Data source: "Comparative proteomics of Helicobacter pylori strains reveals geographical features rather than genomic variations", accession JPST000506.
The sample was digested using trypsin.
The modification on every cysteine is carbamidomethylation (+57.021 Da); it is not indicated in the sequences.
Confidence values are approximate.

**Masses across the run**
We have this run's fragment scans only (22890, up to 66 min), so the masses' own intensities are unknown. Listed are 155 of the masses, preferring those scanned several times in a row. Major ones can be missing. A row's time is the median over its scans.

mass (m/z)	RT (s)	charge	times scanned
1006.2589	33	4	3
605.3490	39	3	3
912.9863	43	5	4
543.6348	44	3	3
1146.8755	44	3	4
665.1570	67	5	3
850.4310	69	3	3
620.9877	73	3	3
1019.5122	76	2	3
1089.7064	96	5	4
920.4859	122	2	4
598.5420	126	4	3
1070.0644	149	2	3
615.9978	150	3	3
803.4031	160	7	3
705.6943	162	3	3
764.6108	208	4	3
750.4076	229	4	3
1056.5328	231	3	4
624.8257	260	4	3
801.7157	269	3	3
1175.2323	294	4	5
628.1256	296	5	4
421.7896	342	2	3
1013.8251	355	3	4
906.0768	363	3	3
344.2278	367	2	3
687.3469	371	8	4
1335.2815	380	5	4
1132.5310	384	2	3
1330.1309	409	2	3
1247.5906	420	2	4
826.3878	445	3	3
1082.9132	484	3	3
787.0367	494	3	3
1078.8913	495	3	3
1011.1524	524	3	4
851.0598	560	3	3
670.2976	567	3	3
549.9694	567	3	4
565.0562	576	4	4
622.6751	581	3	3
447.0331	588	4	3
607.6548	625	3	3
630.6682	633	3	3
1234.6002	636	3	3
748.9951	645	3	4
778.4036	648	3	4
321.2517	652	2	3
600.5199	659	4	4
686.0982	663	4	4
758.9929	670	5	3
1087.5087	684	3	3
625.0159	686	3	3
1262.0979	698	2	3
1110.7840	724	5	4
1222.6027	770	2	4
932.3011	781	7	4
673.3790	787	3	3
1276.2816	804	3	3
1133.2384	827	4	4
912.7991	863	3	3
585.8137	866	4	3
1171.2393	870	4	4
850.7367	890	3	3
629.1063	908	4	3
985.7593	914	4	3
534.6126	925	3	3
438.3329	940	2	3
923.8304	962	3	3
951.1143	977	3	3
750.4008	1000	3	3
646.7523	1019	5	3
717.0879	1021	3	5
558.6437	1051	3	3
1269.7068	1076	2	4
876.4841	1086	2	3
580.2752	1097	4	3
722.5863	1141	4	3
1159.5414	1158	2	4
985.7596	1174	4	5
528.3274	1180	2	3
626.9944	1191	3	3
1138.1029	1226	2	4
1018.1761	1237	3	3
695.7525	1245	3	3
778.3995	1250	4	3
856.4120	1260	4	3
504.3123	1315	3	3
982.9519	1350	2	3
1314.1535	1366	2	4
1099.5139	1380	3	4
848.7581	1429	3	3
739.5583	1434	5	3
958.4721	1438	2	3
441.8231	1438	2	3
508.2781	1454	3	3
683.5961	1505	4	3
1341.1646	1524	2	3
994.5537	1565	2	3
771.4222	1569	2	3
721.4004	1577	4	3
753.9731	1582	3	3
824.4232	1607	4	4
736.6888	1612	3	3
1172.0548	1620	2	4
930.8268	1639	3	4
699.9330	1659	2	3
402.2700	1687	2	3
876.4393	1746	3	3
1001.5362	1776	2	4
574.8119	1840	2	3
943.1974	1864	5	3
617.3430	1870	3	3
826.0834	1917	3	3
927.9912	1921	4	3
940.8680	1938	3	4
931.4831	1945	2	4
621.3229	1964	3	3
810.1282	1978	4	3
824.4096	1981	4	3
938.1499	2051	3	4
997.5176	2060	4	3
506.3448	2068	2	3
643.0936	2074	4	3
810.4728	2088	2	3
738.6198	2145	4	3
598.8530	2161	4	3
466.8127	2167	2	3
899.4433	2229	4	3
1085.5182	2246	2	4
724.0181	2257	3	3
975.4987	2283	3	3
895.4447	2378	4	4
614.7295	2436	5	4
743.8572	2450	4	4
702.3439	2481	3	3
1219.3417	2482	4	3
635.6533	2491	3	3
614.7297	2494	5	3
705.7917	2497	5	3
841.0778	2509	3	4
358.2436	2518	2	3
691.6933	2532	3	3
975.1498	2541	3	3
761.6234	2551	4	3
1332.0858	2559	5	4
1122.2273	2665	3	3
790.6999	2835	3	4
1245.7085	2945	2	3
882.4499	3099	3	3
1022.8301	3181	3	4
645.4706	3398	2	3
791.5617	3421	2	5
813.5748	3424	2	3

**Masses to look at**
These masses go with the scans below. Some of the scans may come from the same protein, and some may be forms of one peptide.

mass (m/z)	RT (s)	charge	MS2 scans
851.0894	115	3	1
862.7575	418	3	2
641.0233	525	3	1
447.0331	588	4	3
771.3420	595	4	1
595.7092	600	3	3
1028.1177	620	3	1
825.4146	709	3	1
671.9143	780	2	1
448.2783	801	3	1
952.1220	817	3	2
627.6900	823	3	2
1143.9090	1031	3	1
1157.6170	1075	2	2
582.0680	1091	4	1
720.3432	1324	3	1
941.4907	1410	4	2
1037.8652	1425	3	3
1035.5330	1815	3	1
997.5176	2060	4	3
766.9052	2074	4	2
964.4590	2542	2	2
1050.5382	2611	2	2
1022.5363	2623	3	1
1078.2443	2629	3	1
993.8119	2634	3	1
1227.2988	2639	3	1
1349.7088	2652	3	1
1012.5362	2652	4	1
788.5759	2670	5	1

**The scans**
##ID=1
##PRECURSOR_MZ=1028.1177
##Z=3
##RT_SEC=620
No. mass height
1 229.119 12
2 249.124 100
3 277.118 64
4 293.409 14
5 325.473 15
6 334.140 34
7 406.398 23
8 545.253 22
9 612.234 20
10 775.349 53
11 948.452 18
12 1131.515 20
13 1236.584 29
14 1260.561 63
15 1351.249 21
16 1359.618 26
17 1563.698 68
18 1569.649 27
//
Top hit: FEGYDLSDIM[+15.9949]QGFGFVEENLTECTHK 90%
Fragment assignments: 249.124: a2 | 1563.698: y13 | 277.118: b2 | 1260.561: y10 | 775.349: y6 | 334.140: b3 | 1359.618: y11 | 545.253: y4 | 1131.515: y9 | 612.234: b5 | 948.452: y16²⁺ | 229.119: int. DL

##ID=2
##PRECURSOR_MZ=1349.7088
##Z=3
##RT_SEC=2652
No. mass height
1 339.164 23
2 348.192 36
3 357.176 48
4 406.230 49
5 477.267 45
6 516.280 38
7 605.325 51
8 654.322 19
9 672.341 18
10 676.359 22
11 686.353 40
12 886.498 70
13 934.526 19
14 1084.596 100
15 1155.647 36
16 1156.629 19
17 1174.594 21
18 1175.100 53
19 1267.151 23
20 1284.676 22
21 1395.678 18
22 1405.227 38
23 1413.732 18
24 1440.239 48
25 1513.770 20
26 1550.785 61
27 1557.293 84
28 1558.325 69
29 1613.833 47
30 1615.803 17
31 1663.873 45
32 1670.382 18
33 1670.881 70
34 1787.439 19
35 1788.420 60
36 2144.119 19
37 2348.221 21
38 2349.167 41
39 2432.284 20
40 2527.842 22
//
Top hit: VSTSVSFLISFALYAIGFGYFLLHEEAPTPLAQAGTTK 99%
Fragment assignments: 1084.596: y11 | 1557.293: y29²⁺ | 886.498: y9 | 1550.785: y15 | 1175.100: y22²⁺ isotope | 605.325: y6 | 406.230: y4 | 1440.239: y27²⁺ | 357.176: b4-H2O | 1613.833: y30²⁺ | 1663.873: y16 | 477.267: y5 | 1155.647: y12 | 348.192: int. SFL | 1284.676: y13 | 676.359: y7 | 2348.221: y22 | 1174.594: y22²⁺ | 1513.770: y28²⁺ | 2144.119: y20 | 1787.439: y33²⁺ | 934.526: b9 | 1413.732: y14 | 1670.382: y31²⁺

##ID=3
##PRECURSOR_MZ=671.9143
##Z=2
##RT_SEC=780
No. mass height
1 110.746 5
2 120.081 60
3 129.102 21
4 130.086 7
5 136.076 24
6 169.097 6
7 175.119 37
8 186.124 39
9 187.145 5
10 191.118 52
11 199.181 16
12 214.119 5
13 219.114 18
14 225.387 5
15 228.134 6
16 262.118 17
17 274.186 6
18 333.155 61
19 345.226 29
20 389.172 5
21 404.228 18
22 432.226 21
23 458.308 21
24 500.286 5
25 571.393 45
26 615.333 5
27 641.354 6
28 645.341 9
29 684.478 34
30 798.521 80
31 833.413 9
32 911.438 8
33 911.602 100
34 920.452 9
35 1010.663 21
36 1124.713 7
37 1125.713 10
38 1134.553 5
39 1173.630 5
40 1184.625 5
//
Top hit: AFNVLNILIAVR 99%
Fragment assignments: 911.602: y8 | 798.521: y7 | 333.155: b3 | 120.081: imm F | 191.118: a2 | 571.393: y5 | 186.124: int. NV-CO | 175.119: y1 | 684.478: y6 | 345.226: y3 | 1010.663: y9 | 432.226: b4 | 458.308: y4 | 219.114: b2 | 404.228: a4 | 262.118: int. FN | 1124.713: y10 | 274.186: y2 | 228.134: int. LN | 214.119: int. NV

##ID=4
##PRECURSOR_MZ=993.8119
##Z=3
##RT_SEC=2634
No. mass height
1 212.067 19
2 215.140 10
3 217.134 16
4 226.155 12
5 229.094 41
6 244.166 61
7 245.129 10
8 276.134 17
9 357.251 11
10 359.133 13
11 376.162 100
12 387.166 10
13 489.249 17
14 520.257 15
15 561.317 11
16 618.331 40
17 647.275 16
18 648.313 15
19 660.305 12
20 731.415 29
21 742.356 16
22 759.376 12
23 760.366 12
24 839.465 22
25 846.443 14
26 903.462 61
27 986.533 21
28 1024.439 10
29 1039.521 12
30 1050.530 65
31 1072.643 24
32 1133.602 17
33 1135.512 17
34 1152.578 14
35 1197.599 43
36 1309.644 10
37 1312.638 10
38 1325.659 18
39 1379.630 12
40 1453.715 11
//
Top hit: NNFIGGGVFNDPFFQQFFGDLGGM[+15.9949]IPK 99%
Fragment assignments: 376.162: b3 | 1050.530: y10 | 903.462: y9 | 244.166: y2 | 1197.599: y11 | 229.094: b2 | 618.331: y6 | 731.415: y7 | 839.465: y9-CH4SO | 986.533: y10-CH4SO | 212.067: b2-NH3 | 1325.659: y12 | 1135.512: b11 | 489.249: b4 | 1133.602: y11-CH4SO | 276.134: int. FQ | 742.356: b8-NH3 | 217.134: int. PF-CO | 520.257: int. PFFQ | 648.313: int. PFFQQ | 846.443: y8 | 359.133: b3-NH3 | 759.376: b8 | 660.305: b7 | 226.155: y2-H2O | 1379.630: b13 | 1453.715: y13 | 357.251: y3 | 245.129: int. PF

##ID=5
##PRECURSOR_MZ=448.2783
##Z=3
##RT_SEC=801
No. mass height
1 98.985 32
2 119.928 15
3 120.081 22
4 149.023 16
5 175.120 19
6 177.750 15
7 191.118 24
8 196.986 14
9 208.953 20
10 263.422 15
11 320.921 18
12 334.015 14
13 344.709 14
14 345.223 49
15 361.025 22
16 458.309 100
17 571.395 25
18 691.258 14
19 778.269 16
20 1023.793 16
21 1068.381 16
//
The same neutral mass as scan 3, in a different charge state and at about the same time. The peaks in common include scan 3's y1, y3, y4 and y5.
Top hit: AFNVLNILIAVR 90%
Fragment assignments: 458.309: y4 | 345.223: y3 | 571.395: y5 | 191.118: a2 | 120.081: imm F | 175.120: y1

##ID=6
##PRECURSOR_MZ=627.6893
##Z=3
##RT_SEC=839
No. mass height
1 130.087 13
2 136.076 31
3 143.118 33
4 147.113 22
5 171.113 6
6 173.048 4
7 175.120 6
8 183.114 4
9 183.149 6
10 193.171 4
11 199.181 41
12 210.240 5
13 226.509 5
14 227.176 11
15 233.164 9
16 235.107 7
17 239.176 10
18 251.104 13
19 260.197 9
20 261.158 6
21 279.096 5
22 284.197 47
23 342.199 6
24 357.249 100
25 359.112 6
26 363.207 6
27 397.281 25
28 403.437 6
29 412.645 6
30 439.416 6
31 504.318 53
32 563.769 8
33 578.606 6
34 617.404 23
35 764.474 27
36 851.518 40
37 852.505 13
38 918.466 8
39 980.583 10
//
Top hit: GLILLDYNQSFLFPLK 99%
Fragment assignments: 357.249: y3 | 504.318: y4 | 284.197: b3 | 199.181: int. LI-CO | 143.118: a2 | 136.076: imm Y | 764.474: y6 | 397.281: b4 | 617.404: y5 | 147.113: y1 | 251.104: int. DY-CO | 130.087: y1-NH3 | 227.176: int. LI | 260.197: y2 | 233.164: int. FL-CO | 235.107: int. SF | 171.113: b2 | 261.158: int. FL | 279.096: int. DY

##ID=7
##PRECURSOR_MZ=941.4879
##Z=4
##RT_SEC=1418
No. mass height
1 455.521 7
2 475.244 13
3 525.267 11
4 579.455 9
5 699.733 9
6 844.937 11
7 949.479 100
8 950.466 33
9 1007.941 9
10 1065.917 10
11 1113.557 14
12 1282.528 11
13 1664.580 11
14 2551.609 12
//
Top hit: LILPSM[+15.9949]IEHNQGTIINLGSIAGTYPYPGGNVYGASK at M+1 50%; alternatively LILPSM[+15.9949]IEHDQGTIINLGSIAGTYPYPGGNVYGASK 10%
More than one peptide fits the precursor and some of the fragments.
Fragment assignments for the leading candidate: 949.479: y10 | 950.466: y28³⁺ | 475.244: y10²⁺ | 525.267: y5

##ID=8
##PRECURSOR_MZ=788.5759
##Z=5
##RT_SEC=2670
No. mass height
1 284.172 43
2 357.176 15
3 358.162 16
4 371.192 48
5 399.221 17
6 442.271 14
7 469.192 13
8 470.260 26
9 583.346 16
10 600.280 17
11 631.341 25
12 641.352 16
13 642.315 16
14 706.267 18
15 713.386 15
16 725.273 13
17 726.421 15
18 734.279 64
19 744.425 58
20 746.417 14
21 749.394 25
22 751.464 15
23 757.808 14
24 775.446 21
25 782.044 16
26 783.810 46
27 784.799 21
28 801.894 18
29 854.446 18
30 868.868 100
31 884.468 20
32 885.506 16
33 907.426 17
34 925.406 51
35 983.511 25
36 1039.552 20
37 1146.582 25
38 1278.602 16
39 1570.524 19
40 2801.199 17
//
Top hit: no peptide assigned

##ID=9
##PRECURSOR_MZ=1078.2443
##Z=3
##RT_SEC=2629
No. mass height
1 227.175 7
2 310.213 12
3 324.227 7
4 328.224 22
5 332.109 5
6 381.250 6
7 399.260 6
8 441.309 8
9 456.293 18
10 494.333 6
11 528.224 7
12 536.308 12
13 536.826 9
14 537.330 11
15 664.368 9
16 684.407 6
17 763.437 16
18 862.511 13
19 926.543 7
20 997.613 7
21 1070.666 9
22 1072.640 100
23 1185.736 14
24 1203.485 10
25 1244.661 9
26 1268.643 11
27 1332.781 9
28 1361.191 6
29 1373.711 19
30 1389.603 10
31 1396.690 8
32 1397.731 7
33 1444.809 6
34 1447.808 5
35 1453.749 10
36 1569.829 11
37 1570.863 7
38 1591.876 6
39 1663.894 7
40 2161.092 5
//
Top hit: TLILASVCTEREPVSEDFLPLVVQFLEK 60%; alternatively TIILASVCTEREPVSEDFLPLVVQFLEK 35%
These differ only by I and L, which have the same mass.
Fragment assignments for the leading candidate: 1072.640: y9 | 328.224: b3 | 1373.711: b12 | 763.437: y6 | 1185.736: y10 | 862.511: y7 | 310.213: b3-H2O | 536.308: y4 | 1569.829: b14 | 537.330: y9²⁺ isotope | 1453.749: b13-NH3 | 664.368: y5 | 1244.661: b11 | 1332.781: y11 | 536.826: y9²⁺ | 441.309: b4 | 324.227: int. LPL | 227.175: int. LI | 1663.894: y14 | 1361.191: y23²⁺ | 684.407: int. PLVVQF | 494.333: b5-H2O | 2161.092: b19 | 332.109: int. SED | 1447.808: y12

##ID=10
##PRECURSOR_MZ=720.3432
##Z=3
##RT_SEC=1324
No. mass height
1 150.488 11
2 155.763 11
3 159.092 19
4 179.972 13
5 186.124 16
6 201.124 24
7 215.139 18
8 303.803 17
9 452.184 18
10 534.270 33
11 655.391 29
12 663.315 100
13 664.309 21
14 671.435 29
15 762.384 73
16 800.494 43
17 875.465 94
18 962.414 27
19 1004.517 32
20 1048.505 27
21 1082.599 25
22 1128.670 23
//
Top hit: unidentified

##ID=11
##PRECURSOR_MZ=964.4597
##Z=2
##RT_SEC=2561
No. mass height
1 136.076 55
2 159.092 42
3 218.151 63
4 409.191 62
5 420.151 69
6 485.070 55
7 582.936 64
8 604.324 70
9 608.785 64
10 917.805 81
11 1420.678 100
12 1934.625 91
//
Top hit: GFGFVEMQEEGVSEAIAK 60%
Fragment assignments: 1420.678: y13 | 218.151: y2 | 409.191: b4

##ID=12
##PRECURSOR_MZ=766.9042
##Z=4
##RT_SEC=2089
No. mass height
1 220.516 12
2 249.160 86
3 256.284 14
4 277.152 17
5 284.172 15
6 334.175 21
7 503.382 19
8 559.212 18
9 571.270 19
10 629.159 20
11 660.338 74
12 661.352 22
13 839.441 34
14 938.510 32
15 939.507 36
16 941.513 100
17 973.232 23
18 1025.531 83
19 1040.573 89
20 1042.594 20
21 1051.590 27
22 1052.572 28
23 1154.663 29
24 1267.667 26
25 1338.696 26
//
Top hit: APYTNLPIAVLVNGGSASASEIVAGALQDHK at M+1 55%; alternatively APYTDLPIAVLVNGGSASASEIVAGALQDHK 30%
More than one peptide fits the precursor and some of the fragments.
Fragment assignments for the leading candidate: 941.513: b9 | 1040.573: b10 | 660.338: b6 | 939.507: y9 isotope | 839.441: y8 | 938.510: y9 | 1051.590: y10 | 1338.696: y13 | 1267.667: y12 | 284.172: y2

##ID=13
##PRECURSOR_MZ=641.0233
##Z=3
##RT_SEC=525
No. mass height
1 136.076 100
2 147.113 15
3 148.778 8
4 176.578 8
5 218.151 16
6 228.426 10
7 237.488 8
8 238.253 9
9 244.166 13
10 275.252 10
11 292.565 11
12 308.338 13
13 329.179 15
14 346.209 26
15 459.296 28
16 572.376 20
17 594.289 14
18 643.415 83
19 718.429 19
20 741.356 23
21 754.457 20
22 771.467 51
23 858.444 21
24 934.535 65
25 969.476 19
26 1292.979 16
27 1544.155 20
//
Top hit: M[+15.9949]SGIQLEVLYQALLQAK 99%
Fragment assignments: 136.076: imm Y | 643.415: y6 | 934.535: y8 | 771.467: y7 | 459.296: y4 | 346.209: y3 | 572.376: y5 | 754.457: y7-NH3 | 218.151: y2 | 147.113: y1 | 329.179: y3-NH3

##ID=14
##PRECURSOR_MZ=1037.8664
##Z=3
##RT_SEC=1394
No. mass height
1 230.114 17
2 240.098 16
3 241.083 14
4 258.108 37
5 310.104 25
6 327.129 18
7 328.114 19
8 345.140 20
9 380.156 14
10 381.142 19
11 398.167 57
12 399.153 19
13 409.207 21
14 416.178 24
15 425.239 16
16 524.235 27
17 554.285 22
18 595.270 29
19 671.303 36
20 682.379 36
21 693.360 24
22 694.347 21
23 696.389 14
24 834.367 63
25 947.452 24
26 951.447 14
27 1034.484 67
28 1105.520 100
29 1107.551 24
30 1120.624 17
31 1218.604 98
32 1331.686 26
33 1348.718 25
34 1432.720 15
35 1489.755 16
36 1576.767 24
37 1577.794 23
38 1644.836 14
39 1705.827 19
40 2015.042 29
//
Top hit: no reliable match

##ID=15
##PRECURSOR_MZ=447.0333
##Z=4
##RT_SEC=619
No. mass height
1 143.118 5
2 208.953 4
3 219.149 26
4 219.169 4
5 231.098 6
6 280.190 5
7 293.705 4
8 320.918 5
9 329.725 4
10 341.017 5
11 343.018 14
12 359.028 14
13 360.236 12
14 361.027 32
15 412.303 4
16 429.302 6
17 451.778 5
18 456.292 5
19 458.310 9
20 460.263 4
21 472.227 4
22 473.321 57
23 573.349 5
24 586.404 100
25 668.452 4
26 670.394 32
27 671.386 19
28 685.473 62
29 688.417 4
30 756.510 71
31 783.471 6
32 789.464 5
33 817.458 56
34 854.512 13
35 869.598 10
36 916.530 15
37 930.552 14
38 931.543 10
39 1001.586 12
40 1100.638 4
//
Top hit: VFGRLITEIAVLLRGK 99%
Fragment assignments: 586.404: y5 | 756.510: y7 | 685.473: y6 | 473.321: y4 | 219.149: a2 | 916.530: b8 | 360.236: y3 | 869.598: y8 | 231.098: int. TE | 456.292: y4-NH3 | 573.349: b5 | 460.263: b4 | 293.705: y5²⁺ | 1100.638: b10 | 668.452: y6-NH3

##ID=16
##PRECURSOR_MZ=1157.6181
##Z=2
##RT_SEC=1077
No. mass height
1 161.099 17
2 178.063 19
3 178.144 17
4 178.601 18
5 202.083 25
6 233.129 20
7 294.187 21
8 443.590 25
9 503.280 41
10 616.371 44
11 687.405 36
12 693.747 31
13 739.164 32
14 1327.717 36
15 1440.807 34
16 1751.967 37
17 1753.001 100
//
Top hit: SNTPYPTLLNDNALLALLQDK 90%
Fragment assignments: 616.371: y5 | 503.280: y4 | 1751.967: y16 | 1327.717: y12 | 687.405: y6 | 1440.807: y13 | 202.083: b2

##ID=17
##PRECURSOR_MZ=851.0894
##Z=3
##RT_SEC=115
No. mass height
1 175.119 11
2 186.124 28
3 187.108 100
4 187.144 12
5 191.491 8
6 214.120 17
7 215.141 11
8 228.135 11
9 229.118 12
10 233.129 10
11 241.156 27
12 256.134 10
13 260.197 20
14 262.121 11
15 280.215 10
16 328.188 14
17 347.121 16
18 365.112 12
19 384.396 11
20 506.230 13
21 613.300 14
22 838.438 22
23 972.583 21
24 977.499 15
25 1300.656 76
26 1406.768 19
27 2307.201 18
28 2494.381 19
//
Top hit: not identified

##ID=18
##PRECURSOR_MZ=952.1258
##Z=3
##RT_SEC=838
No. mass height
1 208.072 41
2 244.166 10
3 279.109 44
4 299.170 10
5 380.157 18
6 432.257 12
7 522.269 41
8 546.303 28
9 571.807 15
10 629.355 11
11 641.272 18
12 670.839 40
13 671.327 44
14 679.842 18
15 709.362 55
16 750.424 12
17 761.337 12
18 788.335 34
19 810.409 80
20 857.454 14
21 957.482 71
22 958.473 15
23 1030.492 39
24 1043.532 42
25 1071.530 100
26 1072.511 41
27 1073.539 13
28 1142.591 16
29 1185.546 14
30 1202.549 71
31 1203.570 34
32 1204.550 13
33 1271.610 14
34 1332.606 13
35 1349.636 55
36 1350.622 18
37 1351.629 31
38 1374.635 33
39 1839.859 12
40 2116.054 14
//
Top hit: VAIAHHLDDAVESFFMNFTYNGSLR 99%
Fragment assignments: 1071.530: y9 | 810.409: y7 | 1202.549: y10 | 957.482: y8 | 709.362: y6 | 1349.636: y11 | 1043.532: b10 | 522.269: b10²⁺ | 670.839: b13-H2O²⁺ | 1203.570: b21-NH3²⁺ | 546.303: y5 | 679.842: b13²⁺ | 1142.591: b11 | 571.807: b11²⁺ | 1185.546: y10-NH3 | 857.454: b8 | 1332.606: y11-NH3 | 432.257: y4 | 629.355: b6

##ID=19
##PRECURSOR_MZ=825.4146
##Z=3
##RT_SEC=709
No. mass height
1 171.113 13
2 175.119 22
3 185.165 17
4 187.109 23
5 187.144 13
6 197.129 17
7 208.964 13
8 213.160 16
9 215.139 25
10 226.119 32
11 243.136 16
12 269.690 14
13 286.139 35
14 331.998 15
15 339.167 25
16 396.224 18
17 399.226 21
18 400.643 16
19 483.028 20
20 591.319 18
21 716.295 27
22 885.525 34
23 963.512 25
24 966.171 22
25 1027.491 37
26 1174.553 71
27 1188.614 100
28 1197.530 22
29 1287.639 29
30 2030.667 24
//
Top hit: not identified

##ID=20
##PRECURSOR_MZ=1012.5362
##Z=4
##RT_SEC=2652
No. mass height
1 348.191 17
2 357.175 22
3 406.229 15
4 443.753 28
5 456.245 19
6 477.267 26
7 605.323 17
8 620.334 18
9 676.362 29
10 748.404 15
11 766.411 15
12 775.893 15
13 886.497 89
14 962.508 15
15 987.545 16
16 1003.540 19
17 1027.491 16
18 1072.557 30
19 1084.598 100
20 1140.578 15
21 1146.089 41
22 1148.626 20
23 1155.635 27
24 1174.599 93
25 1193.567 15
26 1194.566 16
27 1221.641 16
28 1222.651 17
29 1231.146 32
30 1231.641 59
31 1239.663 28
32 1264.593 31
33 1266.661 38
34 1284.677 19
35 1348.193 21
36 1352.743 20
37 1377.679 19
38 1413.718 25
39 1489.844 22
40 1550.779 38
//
Same neutral mass as scan 2, at another charge and at about the same time. The peaks in common include scan 2's y7, y9, y11, y12, y13, y14, y15 and y22²⁺.
Top hit: VSTSVSFLISFALYAIGFGYFLLHEEAPTPLAQAGTTK 99%
Fragment assignments: 1084.598: y11 | 1174.599: y22²⁺ | 886.497: y9 | 1231.641: y23²⁺ isotope | 1146.089: y21²⁺ | 1550.779: y15 | 1266.661: y24²⁺ | 1231.146: y23²⁺ | 1072.557: y20²⁺ | 676.362: y7 | 1239.663: b12 | 443.753: y9²⁺ | 1155.635: y12 | 477.267: y5 | 1413.718: y14 | 357.175: b4-H2O | 1348.193: y25²⁺ | 1352.743: b13 | 1284.677: y13 | 1003.540: b10-H2O | 456.245: b5-H2O | 1222.651: b12-H2O isotope | 348.191: int. SFL | 605.323: y6 | 1221.641: b12-H2O | 987.545: y10 | 775.893: y15²⁺ | 962.508: y18²⁺ | 406.229: y4

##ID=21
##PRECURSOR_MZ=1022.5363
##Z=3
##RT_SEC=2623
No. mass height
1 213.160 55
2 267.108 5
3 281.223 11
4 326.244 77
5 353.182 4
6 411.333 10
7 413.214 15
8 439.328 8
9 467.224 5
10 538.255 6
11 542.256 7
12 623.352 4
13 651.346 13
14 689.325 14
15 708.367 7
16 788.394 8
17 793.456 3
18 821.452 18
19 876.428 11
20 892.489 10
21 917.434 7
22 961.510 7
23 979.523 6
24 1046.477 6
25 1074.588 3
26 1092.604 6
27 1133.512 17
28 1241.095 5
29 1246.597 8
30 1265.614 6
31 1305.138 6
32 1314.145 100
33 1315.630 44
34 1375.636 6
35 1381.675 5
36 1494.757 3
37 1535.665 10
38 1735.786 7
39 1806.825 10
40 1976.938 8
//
Top hit: LVLIPPSANALGIASLCELSEEVFEHEK 99%
Fragment assignments: 1314.145: y24²⁺ | 326.244: b3 | 213.160: b2 | 1133.512: y9 | 413.214: y3 | 689.325: y5 | 1806.825: y15 | 411.333: a4 | 1535.665: y12 | 439.328: b4 | 1246.597: y10 | 1976.938: y17 | 788.394: y6 | 1735.786: y14 | 542.256: y4 | 917.434: y7 | 1375.636: y11 | 1265.614: y23²⁺ | 1046.477: y8 | 1305.138: y24-H2O²⁺ | 267.108: int. EH | 467.224: int. PPSAN | 353.182: int. PPSA

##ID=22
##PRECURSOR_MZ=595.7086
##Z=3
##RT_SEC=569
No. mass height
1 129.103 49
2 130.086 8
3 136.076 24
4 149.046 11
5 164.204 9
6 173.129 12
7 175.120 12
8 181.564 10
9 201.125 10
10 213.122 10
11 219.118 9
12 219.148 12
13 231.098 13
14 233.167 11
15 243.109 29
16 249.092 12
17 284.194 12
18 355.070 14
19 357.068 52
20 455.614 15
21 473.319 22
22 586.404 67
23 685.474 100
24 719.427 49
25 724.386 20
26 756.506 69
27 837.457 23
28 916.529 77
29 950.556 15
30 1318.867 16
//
Same neutral mass as scan 15, at another charge. Shared peaks include scan 15's b8, y4, y5, y6 and y7.
Top hit: VFGRLITEIAVLLRGK 90%
Fragment assignments: 685.474: y6 | 916.529: b8 | 756.506: y7 | 586.404: y5 | 129.103: y1-H2O | 473.319: y4 | 231.098: int. TE | 284.194: int. IAV | 219.148: a2 | 130.086: y1-NH3

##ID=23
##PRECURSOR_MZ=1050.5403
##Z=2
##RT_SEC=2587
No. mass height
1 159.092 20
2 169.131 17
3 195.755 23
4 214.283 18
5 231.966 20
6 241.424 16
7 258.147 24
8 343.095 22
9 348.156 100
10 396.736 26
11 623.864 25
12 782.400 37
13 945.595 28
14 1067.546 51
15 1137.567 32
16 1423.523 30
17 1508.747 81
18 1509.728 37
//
Top hit: TTYLLLEEAGINLETYEK 60%
Fragment assignments: 348.156: b3-H2O | 1508.747: y13 | 782.400: y6 | 1137.567: y10 | 258.147: y2-H2O

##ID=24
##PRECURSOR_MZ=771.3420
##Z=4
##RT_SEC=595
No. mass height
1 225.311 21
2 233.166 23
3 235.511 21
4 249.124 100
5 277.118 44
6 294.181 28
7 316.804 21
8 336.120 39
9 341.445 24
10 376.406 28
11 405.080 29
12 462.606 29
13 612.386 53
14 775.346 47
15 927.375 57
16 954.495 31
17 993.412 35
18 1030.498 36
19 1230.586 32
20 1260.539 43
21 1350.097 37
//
Same neutral mass as scan 1, at another charge and at about the same time. Shared peaks include that scan's b2, y6 and y10.
Top hit: FEGYDLSDIM[+15.9949]QGFGFVEENLTECTHK 60%
Fragment assignments: 249.124: a2 | 927.375: b8 | 775.346: y6 | 277.118: b2 | 1260.539: y10 | 336.120: int. GYD

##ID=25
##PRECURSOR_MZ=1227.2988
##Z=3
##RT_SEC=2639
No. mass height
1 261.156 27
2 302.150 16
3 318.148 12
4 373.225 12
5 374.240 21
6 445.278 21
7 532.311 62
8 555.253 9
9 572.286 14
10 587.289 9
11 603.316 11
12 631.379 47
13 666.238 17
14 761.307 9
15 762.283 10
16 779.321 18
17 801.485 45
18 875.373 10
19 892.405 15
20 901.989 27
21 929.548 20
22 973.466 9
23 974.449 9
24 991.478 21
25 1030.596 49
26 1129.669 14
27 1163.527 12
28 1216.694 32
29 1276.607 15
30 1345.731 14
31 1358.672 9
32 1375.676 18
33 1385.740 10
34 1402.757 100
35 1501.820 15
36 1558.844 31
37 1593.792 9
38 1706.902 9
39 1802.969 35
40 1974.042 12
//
Top hit: FSDSNDILVGDLVFAIGNPFGVGESVTQGIVSALNK 99%
Fragment assignments: 1402.757: y14 | 532.311: y5 | 1030.596: y10 | 631.379: y6 | 801.485: y8 | 1802.969: y18 | 1216.694: y12 | 1558.844: y16 | 261.156: y2 | 901.989: y18²⁺ | 445.278: y4 | 991.478: b9 | 374.240: y3 | 929.548: y9 | 779.321: b7 | 1375.676: b13 | 666.238: b6 | 302.150: int. PFG | 892.405: b8 | 1501.820: y15 | 1276.607: b12 | 1129.669: y11 | 1345.731: y13 | 1163.527: b11 | 1974.042: y20 | 875.373: b8-NH3 | 1385.740: y14-NH3 | 974.449: b9-NH3 | 761.307: b7-H2O | 973.466: b9-H2O | 1593.792: b15

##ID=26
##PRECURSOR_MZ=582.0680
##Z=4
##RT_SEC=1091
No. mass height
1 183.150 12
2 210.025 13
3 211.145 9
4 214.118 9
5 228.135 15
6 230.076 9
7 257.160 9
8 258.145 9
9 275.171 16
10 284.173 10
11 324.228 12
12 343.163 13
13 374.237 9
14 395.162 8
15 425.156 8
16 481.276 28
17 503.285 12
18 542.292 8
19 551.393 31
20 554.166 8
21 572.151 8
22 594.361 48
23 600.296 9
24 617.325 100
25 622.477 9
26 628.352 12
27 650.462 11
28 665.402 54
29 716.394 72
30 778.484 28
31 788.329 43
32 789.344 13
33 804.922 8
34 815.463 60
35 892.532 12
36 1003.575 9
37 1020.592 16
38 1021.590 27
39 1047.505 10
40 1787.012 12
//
Top hit: no confident match

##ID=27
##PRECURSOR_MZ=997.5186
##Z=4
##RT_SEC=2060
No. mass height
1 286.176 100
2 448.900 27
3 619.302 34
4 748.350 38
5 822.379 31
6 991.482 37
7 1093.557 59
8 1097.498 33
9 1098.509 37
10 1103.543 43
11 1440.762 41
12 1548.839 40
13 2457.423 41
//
Top hit: SVVLPGVEGEFGVLYGHSNM[+15.9949]ITLLQAGVIEIETENQK 60%
Fragment assignments: 286.176: b3 | 1103.543: y9 | 748.350: y6 | 619.302: y5

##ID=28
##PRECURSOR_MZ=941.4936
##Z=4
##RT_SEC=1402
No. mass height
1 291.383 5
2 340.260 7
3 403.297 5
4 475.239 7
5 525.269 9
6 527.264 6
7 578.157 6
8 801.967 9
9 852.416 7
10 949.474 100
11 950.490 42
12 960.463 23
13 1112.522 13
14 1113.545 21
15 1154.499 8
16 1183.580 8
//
Top hit: LILPSM[+15.9949]IEHNQGTIINLGSIAGTYPYPGGNVYGASK at M+1 50%
Fragment assignments: 949.474: y10 | 950.490: y28³⁺ | 1112.522: y11 | 525.269: y5 | 475.239: y10²⁺ | 340.260: b3 | 852.416: y9

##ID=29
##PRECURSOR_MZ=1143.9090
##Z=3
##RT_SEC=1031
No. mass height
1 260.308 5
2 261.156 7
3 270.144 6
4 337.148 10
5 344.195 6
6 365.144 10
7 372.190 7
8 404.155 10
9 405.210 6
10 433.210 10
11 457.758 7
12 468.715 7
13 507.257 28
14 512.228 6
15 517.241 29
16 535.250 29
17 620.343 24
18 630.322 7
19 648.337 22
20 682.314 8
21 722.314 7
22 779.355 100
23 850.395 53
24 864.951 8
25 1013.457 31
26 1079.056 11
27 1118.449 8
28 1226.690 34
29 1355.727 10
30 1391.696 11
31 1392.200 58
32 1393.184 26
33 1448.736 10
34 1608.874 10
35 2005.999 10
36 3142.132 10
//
Top hit: GISGGYLPLSALLTHNEIYNRFYAPYEENK 45%; alternatively GISGGYLPLSVLLTHNEIYNQFYAPYEENK 40%
More than one peptide fits the precursor and some of the fragments.
Fragment assignments for the leading candidate: 779.355: y6 | 850.395: y7 | 1013.457: y8 | 517.241: b6-H2O | 535.250: b6 | 507.257: a6 | 620.343: a7 | 648.337: b7 | 1391.696: y23²⁺ | 365.144: int. SGGY | 630.322: b7-H2O | 261.156: y2 | 372.190: b5 | 344.195: a5

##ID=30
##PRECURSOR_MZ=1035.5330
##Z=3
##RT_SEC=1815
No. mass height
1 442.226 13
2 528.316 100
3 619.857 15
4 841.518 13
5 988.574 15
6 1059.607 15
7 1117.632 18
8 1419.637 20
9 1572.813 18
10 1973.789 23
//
Top hit: LNDVNGSFLEAQMILDNNGAFLSLPNGIK 90%
Fragment assignments: 528.316: y5 | 1419.637: b13 | 1572.813: y15 | 988.574: y9 | 1059.607: y10 | 841.518: y8 | 442.226: b4

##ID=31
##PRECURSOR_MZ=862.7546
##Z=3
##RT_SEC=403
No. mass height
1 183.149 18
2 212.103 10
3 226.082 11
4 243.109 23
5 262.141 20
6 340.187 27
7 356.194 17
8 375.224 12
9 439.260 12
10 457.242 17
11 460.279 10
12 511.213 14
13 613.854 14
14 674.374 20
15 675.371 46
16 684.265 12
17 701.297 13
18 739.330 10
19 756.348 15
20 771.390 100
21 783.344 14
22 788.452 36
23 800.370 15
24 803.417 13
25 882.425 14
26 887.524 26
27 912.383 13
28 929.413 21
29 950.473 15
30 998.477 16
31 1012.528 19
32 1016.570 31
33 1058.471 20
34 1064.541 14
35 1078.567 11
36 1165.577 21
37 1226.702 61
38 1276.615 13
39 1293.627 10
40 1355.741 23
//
Top hit: QGNLDVELEFFQTNFEGEIIDK at M+1 90%
Fragment assignments: 675.371: y6 isotope | 1165.577: y10 | 262.141: y2 | 674.374: y6 | 998.477: b9 | 950.473: y8 | 756.348: b7 | 1064.541: y9 | 511.213: b5-NH3 | 803.417: y7 | 1276.615: y11-NH3 | 375.224: y3 | 1293.627: y11 | 739.330: b7-NH3

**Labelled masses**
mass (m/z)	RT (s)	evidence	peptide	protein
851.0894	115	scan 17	no label	-
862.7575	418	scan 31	QGNLDVELEFFQTNFEGEIIDK at M+1	aroQ
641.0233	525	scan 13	M[+15.9949]SGIQLEVLYQALLQAK	pnp
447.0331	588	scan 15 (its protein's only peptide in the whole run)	VFGRLITEIAVLLRGK	rplM (rests on one peptide)
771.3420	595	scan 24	FEGYDLSDIM[+15.9949]QGFGFVEENLTECTHK (uncertain)	a variant or close relative of NADH-quinone oxidoreductase subunit G (A0A7K1P0K7), if the peptide is right
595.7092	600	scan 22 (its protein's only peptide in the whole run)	VFGRLITEIAVLLRGK	rplM (rests on one peptide)
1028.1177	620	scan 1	FEGYDLSDIM[+15.9949]QGFGFVEENLTECTHK	a variant or close relative of NADH-quinone oxidoreductase subunit G (A0A7K1P0K7)
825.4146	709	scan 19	no label	-
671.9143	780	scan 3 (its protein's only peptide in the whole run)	AFNVLNILIAVR	Type-2 restriction enzyme (A0A7K1NZ40) (rests on one peptide)
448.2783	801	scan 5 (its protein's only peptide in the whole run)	AFNVLNILIAVR	Type-2 restriction enzyme (A0A7K1NZ40) (rests on one peptide)
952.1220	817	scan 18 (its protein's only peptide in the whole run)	VAIAHHLDDAVESFFMNFTYNGSLR	tRNA 2-thiocytidine(32) synthetase TtcA (A0A4Y4XCN1) (rests on one peptide)
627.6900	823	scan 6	GLILLDYNQSFLFPLK	tolB
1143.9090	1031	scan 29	GISGGYLPLSALLTHNEIYNRFYAPYEENK (only a guess)	-
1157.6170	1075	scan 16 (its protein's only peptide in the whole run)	SNTPYPTLLNDNALLALLQDK	a variant or close relative of Menaquinone biosynthesis decarboxylase (A0A7K1P194) (rests on one peptide)
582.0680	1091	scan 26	no label	-
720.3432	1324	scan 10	no label	-
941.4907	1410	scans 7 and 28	LILPSM[+15.9949]IEHNQGTIINLGSIAGTYPYPGGNVYGASK at M+1 (uncertain)	SDR family oxidoreductase (A0A438Y0S4), if the peptide is right
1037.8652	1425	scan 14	no label	-
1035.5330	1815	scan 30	LNDVNGSFLEAQMILDNNGAFLSLPNGIK	flgL
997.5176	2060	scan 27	SVVLPGVEGEFGVLYGHSNM[+15.9949]ITLLQAGVIEIETENQK (uncertain)	atpC, if the peptide is right
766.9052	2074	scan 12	APYTNLPIAVLVNGGSASASEIVAGALQDHK at M+1 (uncertain)	Peptidase S41 (A0ABD6QXG8), if the peptide is right
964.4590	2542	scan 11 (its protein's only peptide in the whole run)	GFGFVEMQEEGVSEAIAK (uncertain)	RNA-binding protein (A0A083YF93), if the peptide is right (rests on one peptide)
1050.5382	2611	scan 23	TTYLLLEEAGINLETYEK (uncertain)	NADH-quinone oxidoreductase subunit G (A0A7K1P0K7), if the peptide is right
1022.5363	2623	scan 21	LVLIPPSANALGIASLCELSEEVFEHEK	NADH-quinone oxidoreductase subunit G (A0A7K1P0K7)
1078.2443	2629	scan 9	TLILASVCTEREPVSEDFLPLVVQFLEK (I or L uncertain)	a variant or close relative of pnp
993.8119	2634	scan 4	NNFIGGGVFNDPFFQQFFGDLGGM[+15.9949]IPK	DegQ family serine endoprotease (A0A293VDS8)
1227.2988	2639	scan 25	FSDSNDILVGDLVFAIGNPFGVGESVTQGIVSALNK	DegQ family serine endoprotease (A0A293VDS8)
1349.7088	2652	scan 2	VSTSVSFLISFALYAIGFGYFLLHEEAPTPLAQAGTTK	Energy transducer TonB (A0A7K1NZZ1)
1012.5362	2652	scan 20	VSTSVSFLISFALYAIGFGYFLLHEEAPTPLAQAGTTK	Energy transducer TonB (A0A7K1NZZ1)
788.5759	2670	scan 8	no label	-

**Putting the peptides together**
- Scans 1 and 21: 2 peptides of NADH-quinone oxidoreductase subunit G (F7218_03820, A0A7K1P0K7) or of its close relatives. Scans 23 and 24 may belong here too.
- Scans 4 and 25: 2 peptides of DegQ family serine endoprotease (HK440_03025, A0A293VDS8). These scans cover residues 67-93 and 164-199 of its 476 residues.
- Scans 9 and 13: 2 peptides of Polyribonucleotide nucleotidyltransferase (pnp, A0AAE7P5S8) or of its close relatives.